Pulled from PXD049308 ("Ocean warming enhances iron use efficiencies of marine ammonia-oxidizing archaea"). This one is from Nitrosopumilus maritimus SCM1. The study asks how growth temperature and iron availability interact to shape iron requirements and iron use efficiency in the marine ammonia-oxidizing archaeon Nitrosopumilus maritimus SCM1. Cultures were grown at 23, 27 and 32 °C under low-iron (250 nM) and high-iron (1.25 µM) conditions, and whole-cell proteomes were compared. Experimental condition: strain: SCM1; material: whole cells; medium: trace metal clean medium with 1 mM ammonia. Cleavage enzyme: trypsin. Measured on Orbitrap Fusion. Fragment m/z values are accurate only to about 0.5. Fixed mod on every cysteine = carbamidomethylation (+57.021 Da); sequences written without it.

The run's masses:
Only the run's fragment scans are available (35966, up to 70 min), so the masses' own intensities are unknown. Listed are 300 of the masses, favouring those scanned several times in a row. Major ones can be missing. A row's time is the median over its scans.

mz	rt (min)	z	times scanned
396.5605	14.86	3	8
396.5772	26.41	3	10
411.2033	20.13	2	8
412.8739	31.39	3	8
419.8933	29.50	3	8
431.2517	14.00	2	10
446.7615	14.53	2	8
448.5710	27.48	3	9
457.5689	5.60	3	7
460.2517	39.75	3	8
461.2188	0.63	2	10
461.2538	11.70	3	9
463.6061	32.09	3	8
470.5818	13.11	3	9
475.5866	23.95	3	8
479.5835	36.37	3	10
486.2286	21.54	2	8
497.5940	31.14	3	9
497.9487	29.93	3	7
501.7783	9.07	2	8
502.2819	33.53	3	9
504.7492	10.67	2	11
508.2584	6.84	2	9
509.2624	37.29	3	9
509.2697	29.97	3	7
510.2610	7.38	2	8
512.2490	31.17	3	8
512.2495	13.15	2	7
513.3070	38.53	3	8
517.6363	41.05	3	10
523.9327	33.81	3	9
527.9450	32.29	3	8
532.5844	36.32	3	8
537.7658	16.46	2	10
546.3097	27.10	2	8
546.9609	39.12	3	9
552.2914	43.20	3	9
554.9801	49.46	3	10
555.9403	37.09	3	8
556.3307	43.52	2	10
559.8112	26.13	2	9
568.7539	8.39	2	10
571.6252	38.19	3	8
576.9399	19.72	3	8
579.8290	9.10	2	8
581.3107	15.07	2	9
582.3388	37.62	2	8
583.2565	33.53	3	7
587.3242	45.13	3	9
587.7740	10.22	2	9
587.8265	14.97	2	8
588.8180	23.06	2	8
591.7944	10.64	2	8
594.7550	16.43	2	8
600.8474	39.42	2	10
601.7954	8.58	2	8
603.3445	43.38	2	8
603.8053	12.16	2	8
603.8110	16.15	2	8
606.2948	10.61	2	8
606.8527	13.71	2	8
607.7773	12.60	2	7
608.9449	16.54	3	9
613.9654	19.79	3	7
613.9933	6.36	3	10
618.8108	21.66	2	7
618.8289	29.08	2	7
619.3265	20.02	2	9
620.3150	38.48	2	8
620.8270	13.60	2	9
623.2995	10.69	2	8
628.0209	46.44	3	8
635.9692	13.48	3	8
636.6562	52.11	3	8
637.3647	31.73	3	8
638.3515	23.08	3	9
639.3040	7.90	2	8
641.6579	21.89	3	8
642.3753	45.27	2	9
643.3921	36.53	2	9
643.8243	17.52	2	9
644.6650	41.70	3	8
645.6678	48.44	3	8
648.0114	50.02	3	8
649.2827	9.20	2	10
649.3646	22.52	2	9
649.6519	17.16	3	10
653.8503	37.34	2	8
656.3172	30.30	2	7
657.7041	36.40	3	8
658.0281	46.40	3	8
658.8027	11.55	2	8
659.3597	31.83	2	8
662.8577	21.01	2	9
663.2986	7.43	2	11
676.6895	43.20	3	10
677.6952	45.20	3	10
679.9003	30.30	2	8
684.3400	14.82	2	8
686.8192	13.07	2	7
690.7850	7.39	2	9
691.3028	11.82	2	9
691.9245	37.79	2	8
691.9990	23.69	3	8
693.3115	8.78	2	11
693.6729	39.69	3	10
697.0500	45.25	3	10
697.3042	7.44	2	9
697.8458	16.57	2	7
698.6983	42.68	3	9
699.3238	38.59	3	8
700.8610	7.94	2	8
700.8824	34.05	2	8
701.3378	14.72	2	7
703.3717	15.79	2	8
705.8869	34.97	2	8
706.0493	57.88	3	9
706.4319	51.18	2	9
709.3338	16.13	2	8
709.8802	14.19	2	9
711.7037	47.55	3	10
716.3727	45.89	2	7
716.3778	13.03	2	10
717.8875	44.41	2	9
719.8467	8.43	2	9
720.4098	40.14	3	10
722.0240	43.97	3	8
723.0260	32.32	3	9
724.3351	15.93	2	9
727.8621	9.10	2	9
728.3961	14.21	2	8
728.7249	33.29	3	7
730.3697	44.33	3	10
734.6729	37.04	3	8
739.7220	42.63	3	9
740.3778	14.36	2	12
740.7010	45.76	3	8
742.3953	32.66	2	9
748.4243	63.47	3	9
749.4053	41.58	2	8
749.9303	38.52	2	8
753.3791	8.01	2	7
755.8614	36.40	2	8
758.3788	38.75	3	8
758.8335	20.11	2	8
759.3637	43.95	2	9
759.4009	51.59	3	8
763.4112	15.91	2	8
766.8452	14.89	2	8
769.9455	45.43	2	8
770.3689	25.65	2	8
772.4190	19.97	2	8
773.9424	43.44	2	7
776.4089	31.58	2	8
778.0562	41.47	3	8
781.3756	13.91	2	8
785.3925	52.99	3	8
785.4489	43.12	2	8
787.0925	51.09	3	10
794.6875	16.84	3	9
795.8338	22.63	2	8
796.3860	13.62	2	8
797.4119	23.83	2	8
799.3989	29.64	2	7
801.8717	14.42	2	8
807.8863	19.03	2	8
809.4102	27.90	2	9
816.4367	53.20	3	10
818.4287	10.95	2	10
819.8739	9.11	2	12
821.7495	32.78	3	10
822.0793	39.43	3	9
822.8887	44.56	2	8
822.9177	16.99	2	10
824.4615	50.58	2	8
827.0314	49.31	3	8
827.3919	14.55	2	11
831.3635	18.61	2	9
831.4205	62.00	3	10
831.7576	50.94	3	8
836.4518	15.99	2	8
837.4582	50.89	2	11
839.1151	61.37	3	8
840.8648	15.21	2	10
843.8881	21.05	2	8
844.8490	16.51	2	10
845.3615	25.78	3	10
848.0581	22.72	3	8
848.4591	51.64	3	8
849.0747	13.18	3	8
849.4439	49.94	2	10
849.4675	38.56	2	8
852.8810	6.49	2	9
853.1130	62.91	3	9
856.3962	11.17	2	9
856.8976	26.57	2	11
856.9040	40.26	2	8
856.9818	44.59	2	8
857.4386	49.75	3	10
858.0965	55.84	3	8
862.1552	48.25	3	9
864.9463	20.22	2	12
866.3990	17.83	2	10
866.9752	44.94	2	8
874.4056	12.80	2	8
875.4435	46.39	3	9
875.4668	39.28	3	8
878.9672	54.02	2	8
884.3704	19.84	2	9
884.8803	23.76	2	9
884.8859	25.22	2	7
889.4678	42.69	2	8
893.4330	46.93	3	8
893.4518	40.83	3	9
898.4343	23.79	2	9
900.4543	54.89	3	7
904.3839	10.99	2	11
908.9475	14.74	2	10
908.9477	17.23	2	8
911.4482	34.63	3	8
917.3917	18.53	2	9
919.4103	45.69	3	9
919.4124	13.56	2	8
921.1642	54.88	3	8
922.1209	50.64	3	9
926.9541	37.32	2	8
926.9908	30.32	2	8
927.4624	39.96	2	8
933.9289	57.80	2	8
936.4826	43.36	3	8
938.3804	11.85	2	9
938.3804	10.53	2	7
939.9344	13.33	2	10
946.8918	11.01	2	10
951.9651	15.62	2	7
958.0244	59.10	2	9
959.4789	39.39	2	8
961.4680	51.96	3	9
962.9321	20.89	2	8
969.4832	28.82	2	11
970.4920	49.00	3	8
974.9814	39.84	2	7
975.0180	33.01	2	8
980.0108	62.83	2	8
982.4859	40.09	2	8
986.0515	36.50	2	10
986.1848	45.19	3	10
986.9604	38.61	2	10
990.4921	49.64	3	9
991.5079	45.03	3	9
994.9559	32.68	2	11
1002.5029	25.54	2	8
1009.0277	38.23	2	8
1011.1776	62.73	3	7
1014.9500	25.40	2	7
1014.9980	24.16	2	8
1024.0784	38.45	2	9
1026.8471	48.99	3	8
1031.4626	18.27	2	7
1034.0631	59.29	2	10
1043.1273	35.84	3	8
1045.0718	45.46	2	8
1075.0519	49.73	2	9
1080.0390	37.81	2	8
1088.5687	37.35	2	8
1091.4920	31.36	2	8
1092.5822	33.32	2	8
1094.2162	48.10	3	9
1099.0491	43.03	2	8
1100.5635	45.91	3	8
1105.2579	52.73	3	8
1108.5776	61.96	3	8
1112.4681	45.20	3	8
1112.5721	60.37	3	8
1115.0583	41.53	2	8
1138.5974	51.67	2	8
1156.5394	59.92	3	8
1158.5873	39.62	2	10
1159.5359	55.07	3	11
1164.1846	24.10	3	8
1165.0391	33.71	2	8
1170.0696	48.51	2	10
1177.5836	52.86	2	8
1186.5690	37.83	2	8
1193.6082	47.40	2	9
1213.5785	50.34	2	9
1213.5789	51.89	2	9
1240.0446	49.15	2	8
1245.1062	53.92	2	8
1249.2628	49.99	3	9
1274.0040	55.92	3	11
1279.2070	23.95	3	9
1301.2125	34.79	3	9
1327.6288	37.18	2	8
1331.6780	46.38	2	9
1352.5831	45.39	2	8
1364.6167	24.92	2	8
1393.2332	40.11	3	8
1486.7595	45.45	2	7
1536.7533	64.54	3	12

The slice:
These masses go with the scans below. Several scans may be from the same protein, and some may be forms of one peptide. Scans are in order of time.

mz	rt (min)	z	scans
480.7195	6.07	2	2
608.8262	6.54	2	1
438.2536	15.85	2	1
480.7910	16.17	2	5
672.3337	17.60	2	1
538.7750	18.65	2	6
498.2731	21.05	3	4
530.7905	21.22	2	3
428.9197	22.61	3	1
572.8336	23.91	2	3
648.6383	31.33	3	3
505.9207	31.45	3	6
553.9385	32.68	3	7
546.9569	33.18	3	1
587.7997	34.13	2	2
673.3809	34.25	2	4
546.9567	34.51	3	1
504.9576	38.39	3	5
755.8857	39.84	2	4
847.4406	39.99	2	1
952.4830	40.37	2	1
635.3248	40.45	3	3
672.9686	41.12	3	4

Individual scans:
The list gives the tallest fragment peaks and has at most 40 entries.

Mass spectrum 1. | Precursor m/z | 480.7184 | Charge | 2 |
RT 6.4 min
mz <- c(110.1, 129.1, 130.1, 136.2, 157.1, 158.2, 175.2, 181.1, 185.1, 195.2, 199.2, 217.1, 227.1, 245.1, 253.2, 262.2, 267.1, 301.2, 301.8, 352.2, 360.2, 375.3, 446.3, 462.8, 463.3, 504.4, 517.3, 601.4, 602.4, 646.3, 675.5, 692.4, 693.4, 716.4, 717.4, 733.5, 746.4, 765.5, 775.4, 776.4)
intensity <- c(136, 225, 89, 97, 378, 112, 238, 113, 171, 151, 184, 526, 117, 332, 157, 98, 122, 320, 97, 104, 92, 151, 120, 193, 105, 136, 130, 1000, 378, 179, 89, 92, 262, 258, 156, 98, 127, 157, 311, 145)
Peak identities:
175.2	y1 +R
262.2	y2 +S
375.3	y3 +L
504.4	y4 +E
601.4	y5 +P
301.2	y5^2
716.4	y6 +D
245.1	b2 +DE
360.2	b3 +D
157.1	y1-H2O
227.1	b2-H2O
217.1	a2
602.4	y5 13C
717.4	y6 13C
Proposed peptides: {"DEDPELSR": 0.99}
Protein: Aspartate--tRNA ligase (aspS, A9A4I4)

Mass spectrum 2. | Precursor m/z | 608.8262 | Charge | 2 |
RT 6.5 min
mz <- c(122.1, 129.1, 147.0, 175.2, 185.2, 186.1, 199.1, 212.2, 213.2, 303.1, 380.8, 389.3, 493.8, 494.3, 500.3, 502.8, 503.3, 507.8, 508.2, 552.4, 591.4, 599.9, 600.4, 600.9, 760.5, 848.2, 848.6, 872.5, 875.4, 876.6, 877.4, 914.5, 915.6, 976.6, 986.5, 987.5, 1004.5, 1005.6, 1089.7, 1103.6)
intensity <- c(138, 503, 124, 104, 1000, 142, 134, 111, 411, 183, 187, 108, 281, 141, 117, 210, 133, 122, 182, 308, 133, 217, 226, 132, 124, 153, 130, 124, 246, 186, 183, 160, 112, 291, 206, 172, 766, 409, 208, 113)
Peak identities:
147.0	y1 +K
389.3	y3 +NK
760.5	y6 +EEL
380.8	y6^2
875.4	y7 +D
1004.5	y8 +E
502.8	y8^2
1103.6	y9 +V
552.4	y9^2
213.2	b2 +LV
129.1	y1-H2O
986.5	y8-H2O
185.2	a2
914.5	a8
599.9	p-H2O^2
1005.6	y8 13C
Proposed peptides: {"LVEDEELNKK": 0.99}
Protein: DUF385 domain-containing protein (Nmar_0473, A9A183)

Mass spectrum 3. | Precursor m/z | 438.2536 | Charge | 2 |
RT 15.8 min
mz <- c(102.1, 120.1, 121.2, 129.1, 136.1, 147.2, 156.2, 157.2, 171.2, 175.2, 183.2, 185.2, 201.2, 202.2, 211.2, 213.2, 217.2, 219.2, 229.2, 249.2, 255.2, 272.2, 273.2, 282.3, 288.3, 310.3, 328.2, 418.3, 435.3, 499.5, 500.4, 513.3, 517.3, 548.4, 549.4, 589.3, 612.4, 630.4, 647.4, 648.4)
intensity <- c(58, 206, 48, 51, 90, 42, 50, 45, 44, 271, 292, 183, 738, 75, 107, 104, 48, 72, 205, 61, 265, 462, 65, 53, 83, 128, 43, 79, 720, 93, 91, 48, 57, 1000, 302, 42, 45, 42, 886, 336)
Peak identities:
175.2	y1 +R
272.2	y2 +P
435.3	y3 +Y
548.4	y4 +L
647.4	y5 +V
229.2	b2 +EV
328.2	b3 +V
255.2	y2-NH3
418.3	y3-NH3
630.4	y5-NH3
211.2	b2-H2O
310.3	b3-H2O
102.1	a1
201.2	a2
136.1	Y immonium
549.4	y4 13C
648.4	y5 13C
Proposed peptides: {"EVVLYPR": 0.99}
Protein: Aspartate--tRNA ligase (aspS, A9A4I4)

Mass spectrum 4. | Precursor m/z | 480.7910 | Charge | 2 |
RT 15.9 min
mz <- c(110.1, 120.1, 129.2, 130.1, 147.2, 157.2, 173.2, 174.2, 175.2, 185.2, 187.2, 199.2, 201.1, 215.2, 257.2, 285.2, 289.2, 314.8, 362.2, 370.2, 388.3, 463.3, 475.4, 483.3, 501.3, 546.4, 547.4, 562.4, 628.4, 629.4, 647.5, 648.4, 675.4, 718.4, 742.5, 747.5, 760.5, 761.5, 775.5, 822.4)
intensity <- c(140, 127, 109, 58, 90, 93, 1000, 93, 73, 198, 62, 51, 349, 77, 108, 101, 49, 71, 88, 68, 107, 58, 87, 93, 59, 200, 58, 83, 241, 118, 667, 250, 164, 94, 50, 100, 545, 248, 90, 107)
Peak identities:
147.2	y1 +K
475.4	y4 +NTI
546.4	y5 +A
647.5	y6 +T
760.5	y7 +I
201.1	b2 +SL
129.2	y1-H2O
742.5	y7-H2O
173.2	a2
547.4	y5 13C
648.4	y6 13C
761.5	y7 13C
Proposed peptides: {"SLITANTIK": 0.99}
Protein: Large ribosomal subunit protein eL19 (rpl19e, A9A587)

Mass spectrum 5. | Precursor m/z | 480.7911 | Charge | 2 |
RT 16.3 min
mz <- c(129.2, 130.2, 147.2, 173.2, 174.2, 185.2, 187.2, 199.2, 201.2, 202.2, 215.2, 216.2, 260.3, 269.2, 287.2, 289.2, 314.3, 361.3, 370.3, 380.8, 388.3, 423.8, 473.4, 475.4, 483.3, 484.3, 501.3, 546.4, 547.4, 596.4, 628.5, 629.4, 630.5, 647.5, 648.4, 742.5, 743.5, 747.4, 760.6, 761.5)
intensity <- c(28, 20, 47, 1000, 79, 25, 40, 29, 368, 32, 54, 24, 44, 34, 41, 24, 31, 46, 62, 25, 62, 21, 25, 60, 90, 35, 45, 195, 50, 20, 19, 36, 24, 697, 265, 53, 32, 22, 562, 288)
The same precursor as scan 4 and at about the same time. Shared peaks include that scan's b2, y1, y4, y5, y6 and y7.
Peak identities:
147.2	y1 +K
260.3	y2 +I
361.3	y3 +T
475.4	y4 +N
546.4	y5 +A
647.5	y6 +T
760.6	y7 +I
380.8	y7^2
201.2	b2 +SL
314.3	b3 +I
129.2	y1-H2O
629.4	y6-H2O
742.5	y7-H2O
173.2	a2
547.4	y5 13C
648.4	y6 13C
761.5	y7 13C
Proposed peptides: {"SLITANTIK": 0.99}
Protein: Large ribosomal subunit protein eL19 (rpl19e, A9A587)

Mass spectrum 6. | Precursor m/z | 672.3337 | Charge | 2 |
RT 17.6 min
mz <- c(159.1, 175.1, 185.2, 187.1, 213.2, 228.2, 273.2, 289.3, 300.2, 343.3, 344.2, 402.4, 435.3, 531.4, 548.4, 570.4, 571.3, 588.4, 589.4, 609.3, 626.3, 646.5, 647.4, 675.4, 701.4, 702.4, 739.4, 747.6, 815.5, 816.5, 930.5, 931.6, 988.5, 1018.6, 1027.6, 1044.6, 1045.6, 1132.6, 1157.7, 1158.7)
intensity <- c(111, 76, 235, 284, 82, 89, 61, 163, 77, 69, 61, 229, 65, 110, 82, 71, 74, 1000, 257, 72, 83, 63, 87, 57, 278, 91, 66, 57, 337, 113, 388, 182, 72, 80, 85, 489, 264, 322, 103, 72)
Peak identities:
175.1	y1 +R
289.3	y2 +N
402.4	y3 +I
531.4	y4 +E
588.4	y5 +G
701.4	y6 +L
815.5	y7 +N
930.5	y8 +D
1044.6	y9 +N
1157.7	y10 +L
187.1	b2 +GE
300.2	b3 +L
571.3	y5-NH3
626.3	b6-NH3
739.4	b7-NH3
159.1	a2
1027.6	y9-NH3 or a10
589.4	y5 13C
702.4	y6 13C
816.5	y7 13C
931.6	y8 13C
1045.6	y9 13C
1158.7	y10 13C
Proposed peptides: {"GELNDNLGEINR": 0.99}
Protein: Aspartate--tRNA ligase (aspS, A9A4I4)

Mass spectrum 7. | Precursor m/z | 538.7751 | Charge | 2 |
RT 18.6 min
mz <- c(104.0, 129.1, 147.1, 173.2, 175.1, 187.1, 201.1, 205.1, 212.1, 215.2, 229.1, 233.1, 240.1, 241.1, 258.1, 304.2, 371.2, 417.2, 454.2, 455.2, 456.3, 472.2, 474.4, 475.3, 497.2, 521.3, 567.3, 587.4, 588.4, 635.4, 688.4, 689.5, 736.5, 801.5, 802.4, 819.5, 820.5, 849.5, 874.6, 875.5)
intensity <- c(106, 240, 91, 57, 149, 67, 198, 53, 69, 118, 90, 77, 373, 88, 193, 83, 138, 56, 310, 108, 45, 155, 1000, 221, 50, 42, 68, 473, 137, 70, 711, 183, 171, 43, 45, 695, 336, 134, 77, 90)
Peak identities:
175.1	y1 +R
304.2	y2 +E
417.2	y3 +L
474.4	y4 +G
587.4	y5 +I
688.4	y6 +T
819.5	y7 +M
258.1	b2 +EQ
801.5	y7-H2O
802.4	y7-NH3
240.1	b2-H2O
371.2	b3-H2O
472.2	b4-H2O
104.0	M immonium
475.3	y4 13C
588.4	y5 13C
689.5	y6 13C
820.5	y7 13C
Proposed peptides: {"EQMTIGLER": 0.99}
Protein: Aspartate--tRNA ligase (aspS, A9A4I4)

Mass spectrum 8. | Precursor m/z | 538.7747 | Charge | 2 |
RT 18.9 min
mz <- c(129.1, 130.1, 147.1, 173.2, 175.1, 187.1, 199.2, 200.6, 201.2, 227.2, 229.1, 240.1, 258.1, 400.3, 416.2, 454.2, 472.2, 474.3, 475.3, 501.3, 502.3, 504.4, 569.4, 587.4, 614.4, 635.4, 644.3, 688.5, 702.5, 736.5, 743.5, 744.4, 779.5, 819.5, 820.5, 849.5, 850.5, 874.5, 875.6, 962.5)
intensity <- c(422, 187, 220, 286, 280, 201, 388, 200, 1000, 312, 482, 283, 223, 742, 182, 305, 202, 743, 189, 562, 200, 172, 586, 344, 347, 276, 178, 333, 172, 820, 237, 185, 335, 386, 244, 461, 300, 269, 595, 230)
The same precursor as scan 7 and at about the same time. Shared peaks include scan 7's b2, y1, y4, y5, y6 and y7.
Peak identities:
175.1	y1 +R
474.3	y4 +GLE
587.4	y5 +I
688.5	y6 +T
819.5	y7 +M
258.1	b2 +EQ
400.3	y3-NH3
240.1	b2-H2O
472.2	b4-H2O
475.3	y4 13C
820.5	y7 13C
Proposed peptides: {"EQMTIGLER": 0.99}
Protein: Aspartate--tRNA ligase (aspS, A9A4I4)

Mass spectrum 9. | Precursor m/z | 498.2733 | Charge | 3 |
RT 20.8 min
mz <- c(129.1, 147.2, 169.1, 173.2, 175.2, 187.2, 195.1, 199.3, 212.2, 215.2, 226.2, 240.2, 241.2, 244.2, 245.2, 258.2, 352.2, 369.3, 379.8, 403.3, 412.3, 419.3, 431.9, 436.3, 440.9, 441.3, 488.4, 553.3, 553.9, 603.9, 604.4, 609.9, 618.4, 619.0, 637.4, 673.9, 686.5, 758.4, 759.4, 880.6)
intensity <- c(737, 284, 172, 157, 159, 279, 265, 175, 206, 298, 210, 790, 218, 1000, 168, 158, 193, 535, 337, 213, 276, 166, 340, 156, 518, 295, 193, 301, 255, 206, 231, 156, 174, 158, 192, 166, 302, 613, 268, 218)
Peak identities:
147.2	y1 +K
244.2	y2 +P
686.5	y6
412.3	y7^2 +H
880.6	y8 +G
440.9	y8^2
553.9	y10^2 +II
618.4	y11^2 +E
258.2	b2 +EQ
129.1	y1-H2O
226.2	y2-H2O
240.2	b2-H2O
369.3	b3-H2O
Proposed peptides: {"EQEIIGHTIEVPK": 0.99}
Protein: Aspartate--tRNA ligase (aspS, A9A4I4)

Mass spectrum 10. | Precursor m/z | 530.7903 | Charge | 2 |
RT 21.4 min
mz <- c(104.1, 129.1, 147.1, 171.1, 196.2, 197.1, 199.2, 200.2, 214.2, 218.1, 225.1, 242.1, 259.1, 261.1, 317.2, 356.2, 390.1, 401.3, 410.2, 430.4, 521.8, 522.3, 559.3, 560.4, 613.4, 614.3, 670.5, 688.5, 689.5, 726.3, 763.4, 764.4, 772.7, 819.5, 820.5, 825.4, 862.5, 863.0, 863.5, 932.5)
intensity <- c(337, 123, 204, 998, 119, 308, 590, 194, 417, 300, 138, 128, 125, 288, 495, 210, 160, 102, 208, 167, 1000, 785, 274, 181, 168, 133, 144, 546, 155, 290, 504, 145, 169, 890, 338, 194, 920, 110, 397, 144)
Peak identities:
147.1	y1 +K
218.1	y2 +A
317.2	y3 +V
430.4	y4 +I
559.3	y5 +E
688.5	y6 +E
819.5	y7 +M
410.2	y7^2
932.5	y8 +L
242.1	b2 +QL
129.1	y1-H2O
670.5	y6-H2O
401.3	y7-H2O^2
225.1	b2-NH3
356.2	b3-NH3
726.3	b6-H2O
825.4	b7-H2O
214.2	a2
521.8	p-H2O^2
104.1	M immonium
689.5	y6 13C
820.5	y7 13C
Proposed peptides: {"QLMEEIVAK": 0.99}
Protein: Large ribosomal subunit protein eL19 (rpl19e, A9A587)

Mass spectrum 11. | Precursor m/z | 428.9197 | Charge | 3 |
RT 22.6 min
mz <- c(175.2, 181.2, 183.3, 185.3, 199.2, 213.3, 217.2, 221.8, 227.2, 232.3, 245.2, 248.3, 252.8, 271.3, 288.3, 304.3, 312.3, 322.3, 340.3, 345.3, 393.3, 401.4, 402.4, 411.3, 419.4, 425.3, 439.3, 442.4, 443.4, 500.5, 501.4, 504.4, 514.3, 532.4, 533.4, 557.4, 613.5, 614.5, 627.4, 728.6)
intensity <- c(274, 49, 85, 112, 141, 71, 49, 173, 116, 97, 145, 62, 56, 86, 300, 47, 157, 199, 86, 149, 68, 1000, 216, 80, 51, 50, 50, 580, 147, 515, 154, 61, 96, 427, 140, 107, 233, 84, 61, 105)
Peak identities:
175.2	y1 +R
232.3	y2 +G
345.3	y3 +I
442.4	y4 +P
221.8	y4^2
557.4	y5 +D
185.3	b2 +AI
322.3	b3 +H
419.4	b4 +P
532.4	b5 +L
728.6	b7 +PV
304.3	b3-H2O
401.4	b4-H2O
514.3	b5-H2O
504.4	a5
402.4	b4-H2O 13C
443.4	y4 13C
533.4	b5 13C
Proposed peptides: {"AIHPLPVDPIGR": 0.99}
Protein: Aspartate--tRNA ligase (aspS, A9A4I4)

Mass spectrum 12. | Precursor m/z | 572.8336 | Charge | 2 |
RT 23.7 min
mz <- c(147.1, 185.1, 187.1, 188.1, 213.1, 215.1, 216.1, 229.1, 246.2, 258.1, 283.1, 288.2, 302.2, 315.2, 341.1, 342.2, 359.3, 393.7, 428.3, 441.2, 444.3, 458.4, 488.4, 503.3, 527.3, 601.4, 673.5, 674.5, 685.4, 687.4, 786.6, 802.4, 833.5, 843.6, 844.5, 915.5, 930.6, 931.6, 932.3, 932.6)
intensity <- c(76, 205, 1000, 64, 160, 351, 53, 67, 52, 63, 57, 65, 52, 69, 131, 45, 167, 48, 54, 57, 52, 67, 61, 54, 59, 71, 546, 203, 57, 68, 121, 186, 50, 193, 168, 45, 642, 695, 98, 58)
Peak identities:
147.1	y1 +K
246.2	y2 +V
458.4	y4 +VI
673.5	y6 +SQ
786.6	y7 +I
843.6	y8 +G
930.6	y9 +S
215.1	b2 +DV
302.2	b3 +S
687.4	b7
229.1	y2-NH3
341.1	b4-H2O
187.1	a2
444.3	a5
359.3	b4 or y3
674.5	y6 13C
Proposed peptides: {"DVSGISQVIVK": 0.99}
Protein: Aspartate--tRNA ligase (aspS, A9A4I4)

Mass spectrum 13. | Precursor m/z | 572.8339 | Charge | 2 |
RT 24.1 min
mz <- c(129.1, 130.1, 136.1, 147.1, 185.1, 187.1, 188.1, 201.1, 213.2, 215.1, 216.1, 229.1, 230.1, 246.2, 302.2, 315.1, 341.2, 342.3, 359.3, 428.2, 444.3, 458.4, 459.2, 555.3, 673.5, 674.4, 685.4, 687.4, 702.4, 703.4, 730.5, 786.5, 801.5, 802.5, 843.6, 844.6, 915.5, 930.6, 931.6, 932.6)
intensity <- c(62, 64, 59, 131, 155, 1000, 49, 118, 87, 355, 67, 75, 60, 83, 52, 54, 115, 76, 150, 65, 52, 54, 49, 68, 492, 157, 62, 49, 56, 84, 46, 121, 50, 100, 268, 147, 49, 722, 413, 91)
Same precursor as scan 12 and at about the same time. Recurring here: scan 12's b7, y1, y2, y4, y6, y7, y8 and y9.
Peak identities:
147.1	y1 +K
246.2	y2 +V
458.4	y4 +VI
673.5	y6 +SQ
786.5	y7 +I
843.6	y8 +G
930.6	y9 +S
215.1	b2 +DV
302.2	b3 +S
687.4	b7
129.1	y1-H2O
130.1	y1-NH3
229.1	y2-NH3
341.2	b4-H2O
187.1	a2
444.3	a5
359.3	y3 or b4
674.4	y6 13C
844.6	y8 13C
931.6	y9 13C
Proposed peptides: {"DVSGISQVIVK": 0.99}
Protein: Aspartate--tRNA ligase (aspS, A9A4I4)

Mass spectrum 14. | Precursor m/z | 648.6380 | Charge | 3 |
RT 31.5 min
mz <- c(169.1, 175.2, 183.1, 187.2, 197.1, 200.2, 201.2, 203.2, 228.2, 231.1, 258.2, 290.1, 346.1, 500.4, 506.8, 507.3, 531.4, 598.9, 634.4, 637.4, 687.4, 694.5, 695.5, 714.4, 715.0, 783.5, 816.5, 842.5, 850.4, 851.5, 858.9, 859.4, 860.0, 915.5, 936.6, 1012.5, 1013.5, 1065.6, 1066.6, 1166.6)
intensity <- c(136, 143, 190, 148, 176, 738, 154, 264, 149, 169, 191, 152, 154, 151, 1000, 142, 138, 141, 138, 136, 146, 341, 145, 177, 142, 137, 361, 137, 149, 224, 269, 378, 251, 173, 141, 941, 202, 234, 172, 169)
Peak identities:
175.2	y1 +R
500.4	y4 +LVI
637.4	y5 +H
694.5	y6 +G
936.6	y8 +EL
1166.6	y10 +DD
634.4	y11^2 +T
858.9	y14^2 +CEC
915.5	y15^2 +L
228.2	b2 +NL
200.2	a2
695.5	y6 13C
Proposed peptides: {"NLCECTDDELGHLVIR": 0.99}
Protein: Uncharacterized protein (Nmar_1164, A9A5Q5)

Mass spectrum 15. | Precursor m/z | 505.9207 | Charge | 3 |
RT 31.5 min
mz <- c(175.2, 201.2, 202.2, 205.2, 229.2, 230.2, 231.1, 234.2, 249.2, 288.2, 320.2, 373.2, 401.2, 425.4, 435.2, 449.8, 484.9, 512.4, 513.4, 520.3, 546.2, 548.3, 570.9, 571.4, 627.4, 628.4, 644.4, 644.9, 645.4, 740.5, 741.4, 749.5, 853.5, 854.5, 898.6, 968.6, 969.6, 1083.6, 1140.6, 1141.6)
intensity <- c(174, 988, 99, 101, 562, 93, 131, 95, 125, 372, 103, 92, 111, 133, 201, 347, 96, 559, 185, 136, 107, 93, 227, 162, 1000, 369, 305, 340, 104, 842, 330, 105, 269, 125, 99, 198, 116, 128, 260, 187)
Peak identities:
175.2	y1 +R
288.2	y2 +L
425.4	y3 +H
512.4	y4 +S
627.4	y5 +D
740.5	y6 +L
853.5	y7 +L
968.6	y8 +D
484.9	y8^2
1083.6	y9 +D
1140.6	y10 +G
570.9	y10^2
644.4	y11^2 +F
229.2	b2 +VE
548.3	b5 +FGD
546.2	b10^2
201.2	a2
520.3	a5
513.4	y4 13C
628.4	y5 13C
741.4	y6 13C
854.5	y7 13C
969.6	y8 13C
1141.6	y10 13C
Proposed peptides: {"VEFGDDLLDSHLR": 0.99}
Protein: Aspartate--tRNA ligase (aspS, A9A4I4)

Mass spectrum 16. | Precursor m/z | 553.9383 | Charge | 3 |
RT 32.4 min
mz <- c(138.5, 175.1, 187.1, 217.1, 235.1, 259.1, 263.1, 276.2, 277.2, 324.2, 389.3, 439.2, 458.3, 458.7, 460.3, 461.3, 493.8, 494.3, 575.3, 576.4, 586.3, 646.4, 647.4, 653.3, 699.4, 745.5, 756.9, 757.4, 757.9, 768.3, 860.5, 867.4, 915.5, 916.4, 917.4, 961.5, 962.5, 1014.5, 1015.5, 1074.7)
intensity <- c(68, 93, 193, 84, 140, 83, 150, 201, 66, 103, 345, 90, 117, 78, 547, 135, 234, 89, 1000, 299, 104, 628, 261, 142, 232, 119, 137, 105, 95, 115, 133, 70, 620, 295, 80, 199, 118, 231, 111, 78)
Peak identities:
175.1	y1 +R
276.2	y2 +T
138.5	y2^2
389.3	y3 +I
460.3	y4 +A
575.3	y5 +D
646.4	y6 +A
745.5	y7 +V
860.5	y8 +D
961.5	y9 +T
1074.7	y10 +L
756.9	y14^2
263.1	b2 +FD
586.3	b5 +ADH
915.5	b8 +LTD
458.3	b8^2
1014.5	b9 +V
259.1	y2-NH3
235.1	a2
699.4	b6 or y13^2
461.3	y4 13C
576.4	y5 13C
647.4	y6 13C
916.4	b8 13C
962.5	y9 13C
1015.5	b9 13C
Proposed peptides: {"FDADHLTDVADAITR": 0.99}
Protein: Large ribosomal subunit protein eL19 (rpl19e, A9A587)

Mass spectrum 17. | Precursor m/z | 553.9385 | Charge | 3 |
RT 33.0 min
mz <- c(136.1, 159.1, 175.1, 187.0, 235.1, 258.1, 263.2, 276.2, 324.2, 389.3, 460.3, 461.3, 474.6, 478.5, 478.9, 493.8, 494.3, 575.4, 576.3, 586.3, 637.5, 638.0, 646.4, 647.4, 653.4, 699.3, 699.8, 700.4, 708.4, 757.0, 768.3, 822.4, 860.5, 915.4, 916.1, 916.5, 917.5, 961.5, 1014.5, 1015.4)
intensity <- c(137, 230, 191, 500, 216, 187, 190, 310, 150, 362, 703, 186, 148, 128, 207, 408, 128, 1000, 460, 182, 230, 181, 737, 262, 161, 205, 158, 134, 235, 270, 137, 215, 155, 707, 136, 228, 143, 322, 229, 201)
Same precursor as scan 16. Recurring here: that scan's y2, y3, y4, y5, y6, y8, y9 and y14^2.
Peak identities:
175.1	y1 +R
276.2	y2 +T
389.3	y3 +I
460.3	y4 +A
575.4	y5 +D
646.4	y6 +A
860.5	y8 +DV
961.5	y9 +T
699.8	y13^2
757.0	y14^2 +D
263.2	b2 +FD
586.3	b5 +ADH
699.3	b6 +L
915.4	b8 +TD
1014.5	b9 +V
235.1	a2
461.3	y4 13C
576.3	y5 13C
647.4	y6 13C
Proposed peptides: {"FDADHLTDVADAITR": 0.99}
Protein: Large ribosomal subunit protein eL19 (rpl19e, A9A587)

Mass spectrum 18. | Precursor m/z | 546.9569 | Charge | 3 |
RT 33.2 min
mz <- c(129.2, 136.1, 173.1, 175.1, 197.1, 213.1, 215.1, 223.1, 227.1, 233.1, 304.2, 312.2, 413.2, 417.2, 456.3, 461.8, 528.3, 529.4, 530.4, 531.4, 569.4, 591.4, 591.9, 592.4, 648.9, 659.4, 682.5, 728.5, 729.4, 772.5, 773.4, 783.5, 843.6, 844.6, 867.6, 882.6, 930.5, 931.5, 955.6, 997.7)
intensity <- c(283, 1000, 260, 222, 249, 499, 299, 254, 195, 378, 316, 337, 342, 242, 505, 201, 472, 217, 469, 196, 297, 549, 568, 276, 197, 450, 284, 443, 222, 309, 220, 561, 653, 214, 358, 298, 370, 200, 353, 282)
Peak identities:
955.6	y7
591.4	y9^2 +PE
129.2	y1-H2O
215.1	a2
136.1	Y immonium
Proposed peptides: {"ELTNPEFWALYKK": 0.90}
Protein: Large ribosomal subunit protein eL19 (rpl19e, A9A587)

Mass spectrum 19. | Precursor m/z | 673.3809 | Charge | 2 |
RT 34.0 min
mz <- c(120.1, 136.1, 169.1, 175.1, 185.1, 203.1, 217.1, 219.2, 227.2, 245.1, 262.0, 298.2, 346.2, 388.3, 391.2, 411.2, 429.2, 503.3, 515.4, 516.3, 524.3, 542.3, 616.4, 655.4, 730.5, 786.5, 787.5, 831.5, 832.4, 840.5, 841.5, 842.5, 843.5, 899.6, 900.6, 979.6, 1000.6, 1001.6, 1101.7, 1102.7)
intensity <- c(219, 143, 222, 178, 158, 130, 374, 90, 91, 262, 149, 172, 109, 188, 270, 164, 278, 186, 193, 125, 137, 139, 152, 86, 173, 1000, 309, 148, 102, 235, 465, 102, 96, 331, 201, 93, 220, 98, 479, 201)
Peak identities:
175.1	y1 +R
388.3	y3 +NV
503.3	y4 +D
616.4	y5 +I
786.5	y7 +IG
899.6	y8 +L
1000.6	y9 +T
1101.7	y10 +T
245.1	b2 +LM
346.2	b3 +T
730.5	b7
227.2	b2-H2O
429.2	b4-H2O
542.3	b5-H2O
217.1	a2
655.4	b6-H2O or y6-H2O
787.5	y7 13C
900.6	y8 13C
1001.6	y9 13C
1102.7	y10 13C
Proposed peptides: {"LMTTLIGIDNVR": 0.99}
Protein: Aspartate--tRNA ligase (aspS, A9A4I4)

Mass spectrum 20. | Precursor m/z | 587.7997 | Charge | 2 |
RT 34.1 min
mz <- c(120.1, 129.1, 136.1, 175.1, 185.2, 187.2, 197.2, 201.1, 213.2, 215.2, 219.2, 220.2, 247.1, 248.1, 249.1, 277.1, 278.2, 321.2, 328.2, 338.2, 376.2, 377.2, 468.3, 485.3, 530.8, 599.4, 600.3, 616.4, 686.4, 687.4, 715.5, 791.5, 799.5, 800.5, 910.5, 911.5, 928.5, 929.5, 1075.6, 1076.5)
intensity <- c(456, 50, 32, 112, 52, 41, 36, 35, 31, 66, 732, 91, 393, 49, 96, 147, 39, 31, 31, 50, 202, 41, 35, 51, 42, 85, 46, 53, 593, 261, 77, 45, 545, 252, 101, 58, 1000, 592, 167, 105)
Peak identities:
175.1	y1 +R
338.2	y2 +Y
485.3	y3 +F
599.4	y4 +N
686.4	y5 +S
799.5	y6 +I
928.5	y7 +E
1075.6	y8 +F
247.1	b2 +VF
376.2	b3 +E
321.2	y2-NH3
468.3	y3-NH3
910.5	y7-H2O
219.2	a2
120.1	F immonium
136.1	Y immonium
377.2	b3 13C
687.4	y5 13C
800.5	y6 13C
929.5	y7 13C
1076.5	y8 13C
Proposed peptides: {"VFEISNFYR": 0.99}
Protein: Aspartate--tRNA ligase (aspS, A9A4I4)

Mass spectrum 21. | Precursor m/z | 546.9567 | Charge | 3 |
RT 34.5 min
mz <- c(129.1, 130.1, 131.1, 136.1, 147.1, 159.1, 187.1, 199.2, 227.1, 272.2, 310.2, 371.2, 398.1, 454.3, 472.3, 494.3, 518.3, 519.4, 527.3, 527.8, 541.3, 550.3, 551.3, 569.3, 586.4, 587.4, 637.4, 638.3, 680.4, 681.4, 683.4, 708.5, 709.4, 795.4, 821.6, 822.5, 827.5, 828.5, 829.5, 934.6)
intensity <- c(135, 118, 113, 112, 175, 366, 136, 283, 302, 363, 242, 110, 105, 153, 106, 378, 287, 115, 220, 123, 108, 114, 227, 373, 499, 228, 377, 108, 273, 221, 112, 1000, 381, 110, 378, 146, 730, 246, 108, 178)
Peak identities:
147.1	y1 +K
310.2	y2 +Y
494.3	y4 +AL
680.4	y5 +W
827.5	y6 +F
527.3	y8^2 +PE
371.2	b3 +KEL
472.3	b4 +T
586.4	b5 +N
683.4	b6 +P
129.1	y1-H2O
518.3	y8-H2O^2
454.3	b4-H2O
569.3	b5-NH3
795.4	b7-NH3
541.3	p-H2O^3
136.1	Y immonium
159.1	W immonium
587.4	b5 13C
828.5	y6 13C
Proposed peptides: {"KELTNPEFWALYK": 0.99}
Protein: Large ribosomal subunit protein eL19 (rpl19e, A9A587)

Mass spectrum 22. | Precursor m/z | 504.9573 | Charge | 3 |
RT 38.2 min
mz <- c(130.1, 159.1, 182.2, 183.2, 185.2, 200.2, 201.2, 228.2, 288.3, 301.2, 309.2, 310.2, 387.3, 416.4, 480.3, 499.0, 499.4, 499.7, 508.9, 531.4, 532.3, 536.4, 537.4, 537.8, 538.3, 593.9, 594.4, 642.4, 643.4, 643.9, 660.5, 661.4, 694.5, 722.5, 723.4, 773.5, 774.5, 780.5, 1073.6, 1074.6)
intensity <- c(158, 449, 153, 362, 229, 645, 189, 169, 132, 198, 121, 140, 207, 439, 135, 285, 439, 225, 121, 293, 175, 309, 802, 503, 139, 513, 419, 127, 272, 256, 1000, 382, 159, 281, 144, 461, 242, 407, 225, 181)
Peak identities:
416.4	y3 +LRK
531.4	y4 +D
660.5	y5 +E
773.5	y6 +I
387.3	y6^2
508.9	y8^2 +GW
1073.6	y9 +G
537.4	y9^2
593.9	y10^2 +L
228.2	b2 +QV
130.1	y1-NH3
642.4	y5-H2O
309.2	b3-H2O
310.2	b3-NH3
536.4	b6-H2O
722.5	b7-H2O
200.2	a2
480.3	y7^2 or b5-NH3
643.4	y11^2 or y5-NH3
499.4	p-H2O^3
159.1	W immonium
661.4	y5 13C
723.4	b7-H2O 13C
774.5	y6 13C
1074.6	y9 13C
Proposed peptides: {"QVVLGGWIEDLRK": 0.99}
Protein: Aspartate--tRNA ligase (aspS, A9A4I4)

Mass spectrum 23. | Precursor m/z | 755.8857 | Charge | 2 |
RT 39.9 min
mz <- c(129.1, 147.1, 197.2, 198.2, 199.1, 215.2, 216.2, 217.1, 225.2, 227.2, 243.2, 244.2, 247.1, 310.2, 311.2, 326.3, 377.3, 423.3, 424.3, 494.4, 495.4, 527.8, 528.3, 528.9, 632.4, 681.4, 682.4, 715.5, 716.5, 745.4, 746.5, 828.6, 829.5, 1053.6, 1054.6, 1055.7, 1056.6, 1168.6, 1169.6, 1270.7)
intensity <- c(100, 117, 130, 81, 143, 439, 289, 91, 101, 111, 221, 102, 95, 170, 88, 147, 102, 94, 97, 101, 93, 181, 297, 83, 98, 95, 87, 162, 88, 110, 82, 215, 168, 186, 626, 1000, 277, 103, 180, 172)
Against scan 21, the neutral mass is about 128.09 Da lighter. The peaks in common include that scan's y1, y2 and y4. Moved by the same mass: that scan's b3 to 243.2 (b2 here).
Peak identities:
147.1	y1 +K
310.2	y2 +Y
423.3	y3 +L
494.4	y4 +A
1053.6	y8
243.2	b2 +EL
129.1	y1-H2O
225.2	b2-H2O
326.3	b3-H2O
215.2	a2
Proposed peptides: {"ELTNPEFWALYK": 0.99}
Protein: Large ribosomal subunit protein eL19 (rpl19e, A9A587)

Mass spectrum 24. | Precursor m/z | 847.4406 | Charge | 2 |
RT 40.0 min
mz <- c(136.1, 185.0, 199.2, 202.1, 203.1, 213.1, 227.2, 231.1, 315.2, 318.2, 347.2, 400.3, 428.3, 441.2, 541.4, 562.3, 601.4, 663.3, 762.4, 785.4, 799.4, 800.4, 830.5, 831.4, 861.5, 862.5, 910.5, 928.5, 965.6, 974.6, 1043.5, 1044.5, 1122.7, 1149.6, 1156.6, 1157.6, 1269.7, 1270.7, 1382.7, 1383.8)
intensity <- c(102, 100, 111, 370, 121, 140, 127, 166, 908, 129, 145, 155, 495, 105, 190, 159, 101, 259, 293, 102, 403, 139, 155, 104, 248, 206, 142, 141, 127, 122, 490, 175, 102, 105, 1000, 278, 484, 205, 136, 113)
Peak identities:
347.2	b3 +FAQ
136.1	Y immonium
Proposed peptides: {"FAQILEYPDLDIEK": 0.60, "none of these": 0.40}
Protein: Protein SirB1 N-terminal domain-containing protein (Nmar_1368, A9A2M5), if the peptide is right

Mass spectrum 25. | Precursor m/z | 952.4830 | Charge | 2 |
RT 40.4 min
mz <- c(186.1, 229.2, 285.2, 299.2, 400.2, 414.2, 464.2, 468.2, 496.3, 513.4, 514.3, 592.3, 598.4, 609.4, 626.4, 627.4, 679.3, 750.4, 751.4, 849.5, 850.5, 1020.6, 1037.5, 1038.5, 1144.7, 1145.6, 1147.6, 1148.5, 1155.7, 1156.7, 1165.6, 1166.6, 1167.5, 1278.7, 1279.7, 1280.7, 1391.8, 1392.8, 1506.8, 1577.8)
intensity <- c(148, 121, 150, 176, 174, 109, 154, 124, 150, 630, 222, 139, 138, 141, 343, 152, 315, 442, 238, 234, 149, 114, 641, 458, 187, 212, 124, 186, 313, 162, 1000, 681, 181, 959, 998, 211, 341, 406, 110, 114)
Peak identities:
464.2	y3 +CER
592.3	y4 +Q
679.3	y5 +S
750.4	y6 +A
849.5	y7 +V
1037.5	y9 +ST
1165.6	y10 +Q
1278.7	y11 +I
1391.8	y12 +I
229.2	b2 +ID
513.4	b5 +VGQ
626.4	b6 +I
1147.6	y10-H2O
1148.5	y10-NH3
496.3	b5-NH3
609.4	b6-NH3
598.4	a6
514.3	b5 13C
627.4	b6 13C
751.4	y6 13C
1038.5	y9 13C
1166.6	y10 13C
Proposed peptides: {"IDVGQIIQSTVASQCER": 0.99}
Protein: Uncharacterized protein (Nmar_1164, A9A5Q5)

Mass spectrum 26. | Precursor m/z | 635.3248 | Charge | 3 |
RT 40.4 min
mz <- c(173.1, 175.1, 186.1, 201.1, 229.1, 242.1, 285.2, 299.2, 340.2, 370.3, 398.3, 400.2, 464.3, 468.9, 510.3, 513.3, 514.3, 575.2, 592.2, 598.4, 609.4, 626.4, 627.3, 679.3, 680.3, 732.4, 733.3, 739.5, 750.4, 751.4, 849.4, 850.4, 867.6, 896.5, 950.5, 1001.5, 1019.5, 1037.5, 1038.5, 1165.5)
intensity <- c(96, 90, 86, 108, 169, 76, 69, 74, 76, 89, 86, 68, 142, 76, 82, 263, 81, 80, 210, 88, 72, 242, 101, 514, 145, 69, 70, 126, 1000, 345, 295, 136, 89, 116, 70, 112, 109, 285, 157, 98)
Same neutral mass as scan 25, at another charge and at about the same time. Shared peaks include that scan's b6, y3, y4, y5, y6, y7, y9 and y10.
Peak identities:
175.1	y1 +R
464.3	y3 +CE
592.2	y4 +Q
679.3	y5 +S
340.2	y5^2
750.4	y6 +A
849.4	y7 +V
950.5	y8 +T
1037.5	y9 +S
1165.5	y10 +Q
229.1	b2 +ID
513.3	b5 +VGQ
626.4	b6 +I
739.5	b7 +I
370.3	b7^2
867.6	b8 +Q
575.2	y4-NH3
732.4	y6-H2O
733.3	y6-NH3
1019.5	y9-H2O
510.3	y9-H2O^2
609.4	b6-NH3
468.9	b9-H2O^2
201.1	a2
598.4	a6
514.3	b5 13C
627.3	b6 13C
680.3	y5 13C
751.4	y6 13C
850.4	y7 13C
1038.5	y9 13C
Proposed peptides: {"IDVGQIIQSTVASQCER": 0.99}
Protein: Uncharacterized protein (Nmar_1164, A9A5Q5)

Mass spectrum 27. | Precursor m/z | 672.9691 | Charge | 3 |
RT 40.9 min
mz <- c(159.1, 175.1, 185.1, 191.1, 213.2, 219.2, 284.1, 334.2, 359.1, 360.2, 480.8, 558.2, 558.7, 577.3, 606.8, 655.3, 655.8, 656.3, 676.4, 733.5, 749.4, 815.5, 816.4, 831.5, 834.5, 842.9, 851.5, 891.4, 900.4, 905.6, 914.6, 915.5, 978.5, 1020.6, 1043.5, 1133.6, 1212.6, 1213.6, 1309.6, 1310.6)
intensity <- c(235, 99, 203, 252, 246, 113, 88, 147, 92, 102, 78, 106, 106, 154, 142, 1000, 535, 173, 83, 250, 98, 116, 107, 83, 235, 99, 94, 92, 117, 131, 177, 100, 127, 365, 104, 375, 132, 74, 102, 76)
Peak identities:
175.1	y1 +R
834.5	y7
891.4	y8 +G
978.5	y9 +S
558.2	y10^2 +H
1212.6	y11 +P
606.8	y11^2
1309.6	y12 +P
655.3	y12^2
749.4	y14^2 +GM
219.2	b2 +AF
334.2	b3 +D
577.3	b5 +WG
480.8	y9-H2O^2
676.4	b12-H2O^2
191.1	a2
159.1	W immonium
1213.6	y11 13C
1310.6	y12 13C
Proposed peptides: {"AFDWGMPPHSGWGMGLDR": 0.99}
Protein: Aspartate--tRNA ligase (aspS, A9A4I4)

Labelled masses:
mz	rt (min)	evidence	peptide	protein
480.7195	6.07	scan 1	DEDPELSR	aspS
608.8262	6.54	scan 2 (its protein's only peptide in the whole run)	LVEDEELNKK	DUF385 domain-containing protein (A9A183) (rests on one peptide)
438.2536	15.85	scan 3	EVVLYPR	aspS
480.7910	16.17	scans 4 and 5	SLITANTIK	rpl19e
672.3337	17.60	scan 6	GELNDNLGEINR	aspS
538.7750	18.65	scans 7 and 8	EQMTIGLER	aspS
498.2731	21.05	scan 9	EQEIIGHTIEVPK	aspS
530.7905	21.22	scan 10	QLMEEIVAK	rpl19e
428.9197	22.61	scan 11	AIHPLPVDPIGR	aspS
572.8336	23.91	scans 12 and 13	DVSGISQVIVK	aspS
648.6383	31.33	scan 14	NLCECTDDELGHLVIR	Uncharacterized protein (A9A5Q5)
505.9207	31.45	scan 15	VEFGDDLLDSHLR	aspS
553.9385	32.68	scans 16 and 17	FDADHLTDVADAITR	rpl19e
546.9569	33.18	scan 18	ELTNPEFWALYKK	rpl19e
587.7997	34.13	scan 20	VFEISNFYR	aspS
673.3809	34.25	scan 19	LMTTLIGIDNVR	aspS
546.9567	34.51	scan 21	KELTNPEFWALYK	rpl19e
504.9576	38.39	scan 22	QVVLGGWIEDLRK	aspS
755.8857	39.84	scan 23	ELTNPEFWALYK	rpl19e
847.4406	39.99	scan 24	FAQILEYPDLDIEK (uncertain)	Protein SirB1 N-terminal domain-containing protein (A9A2M5), if the peptide is right
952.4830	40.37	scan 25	IDVGQIIQSTVASQCER	Uncharacterized protein (A9A5Q5)
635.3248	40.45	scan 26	IDVGQIIQSTVASQCER	Uncharacterized protein (A9A5Q5)
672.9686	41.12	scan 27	AFDWGMPPHSGWGMGLDR	aspS

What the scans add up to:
- Scans 1, 3, 6, 7, 8, 9, 11, 12, 13, 15, 19, 20, 22 and 27: 12 peptides of Aspartate--tRNA ligase (aspS, A9A4I4). These scans cover residues 20-32, 43-65, 98-109, 193-210, 260-272, 294-306, 334-341 and 385-421 of its 428 residues.
- Scans 4, 5, 10, 16, 17, 18, 21 and 23: 6 peptides of Large ribosomal subunit protein eL19 (rpl19e, A9A587). These scans cover residues 25-39, 44-52, 113-126 and 140-148 of its 151 residues.
- Scans 14, 25 and 26: 2 peptides of Uncharacterized protein (Nmar_1164, A9A5Q5). These scans cover residues 13-29 and 133-148 of its 158 residues.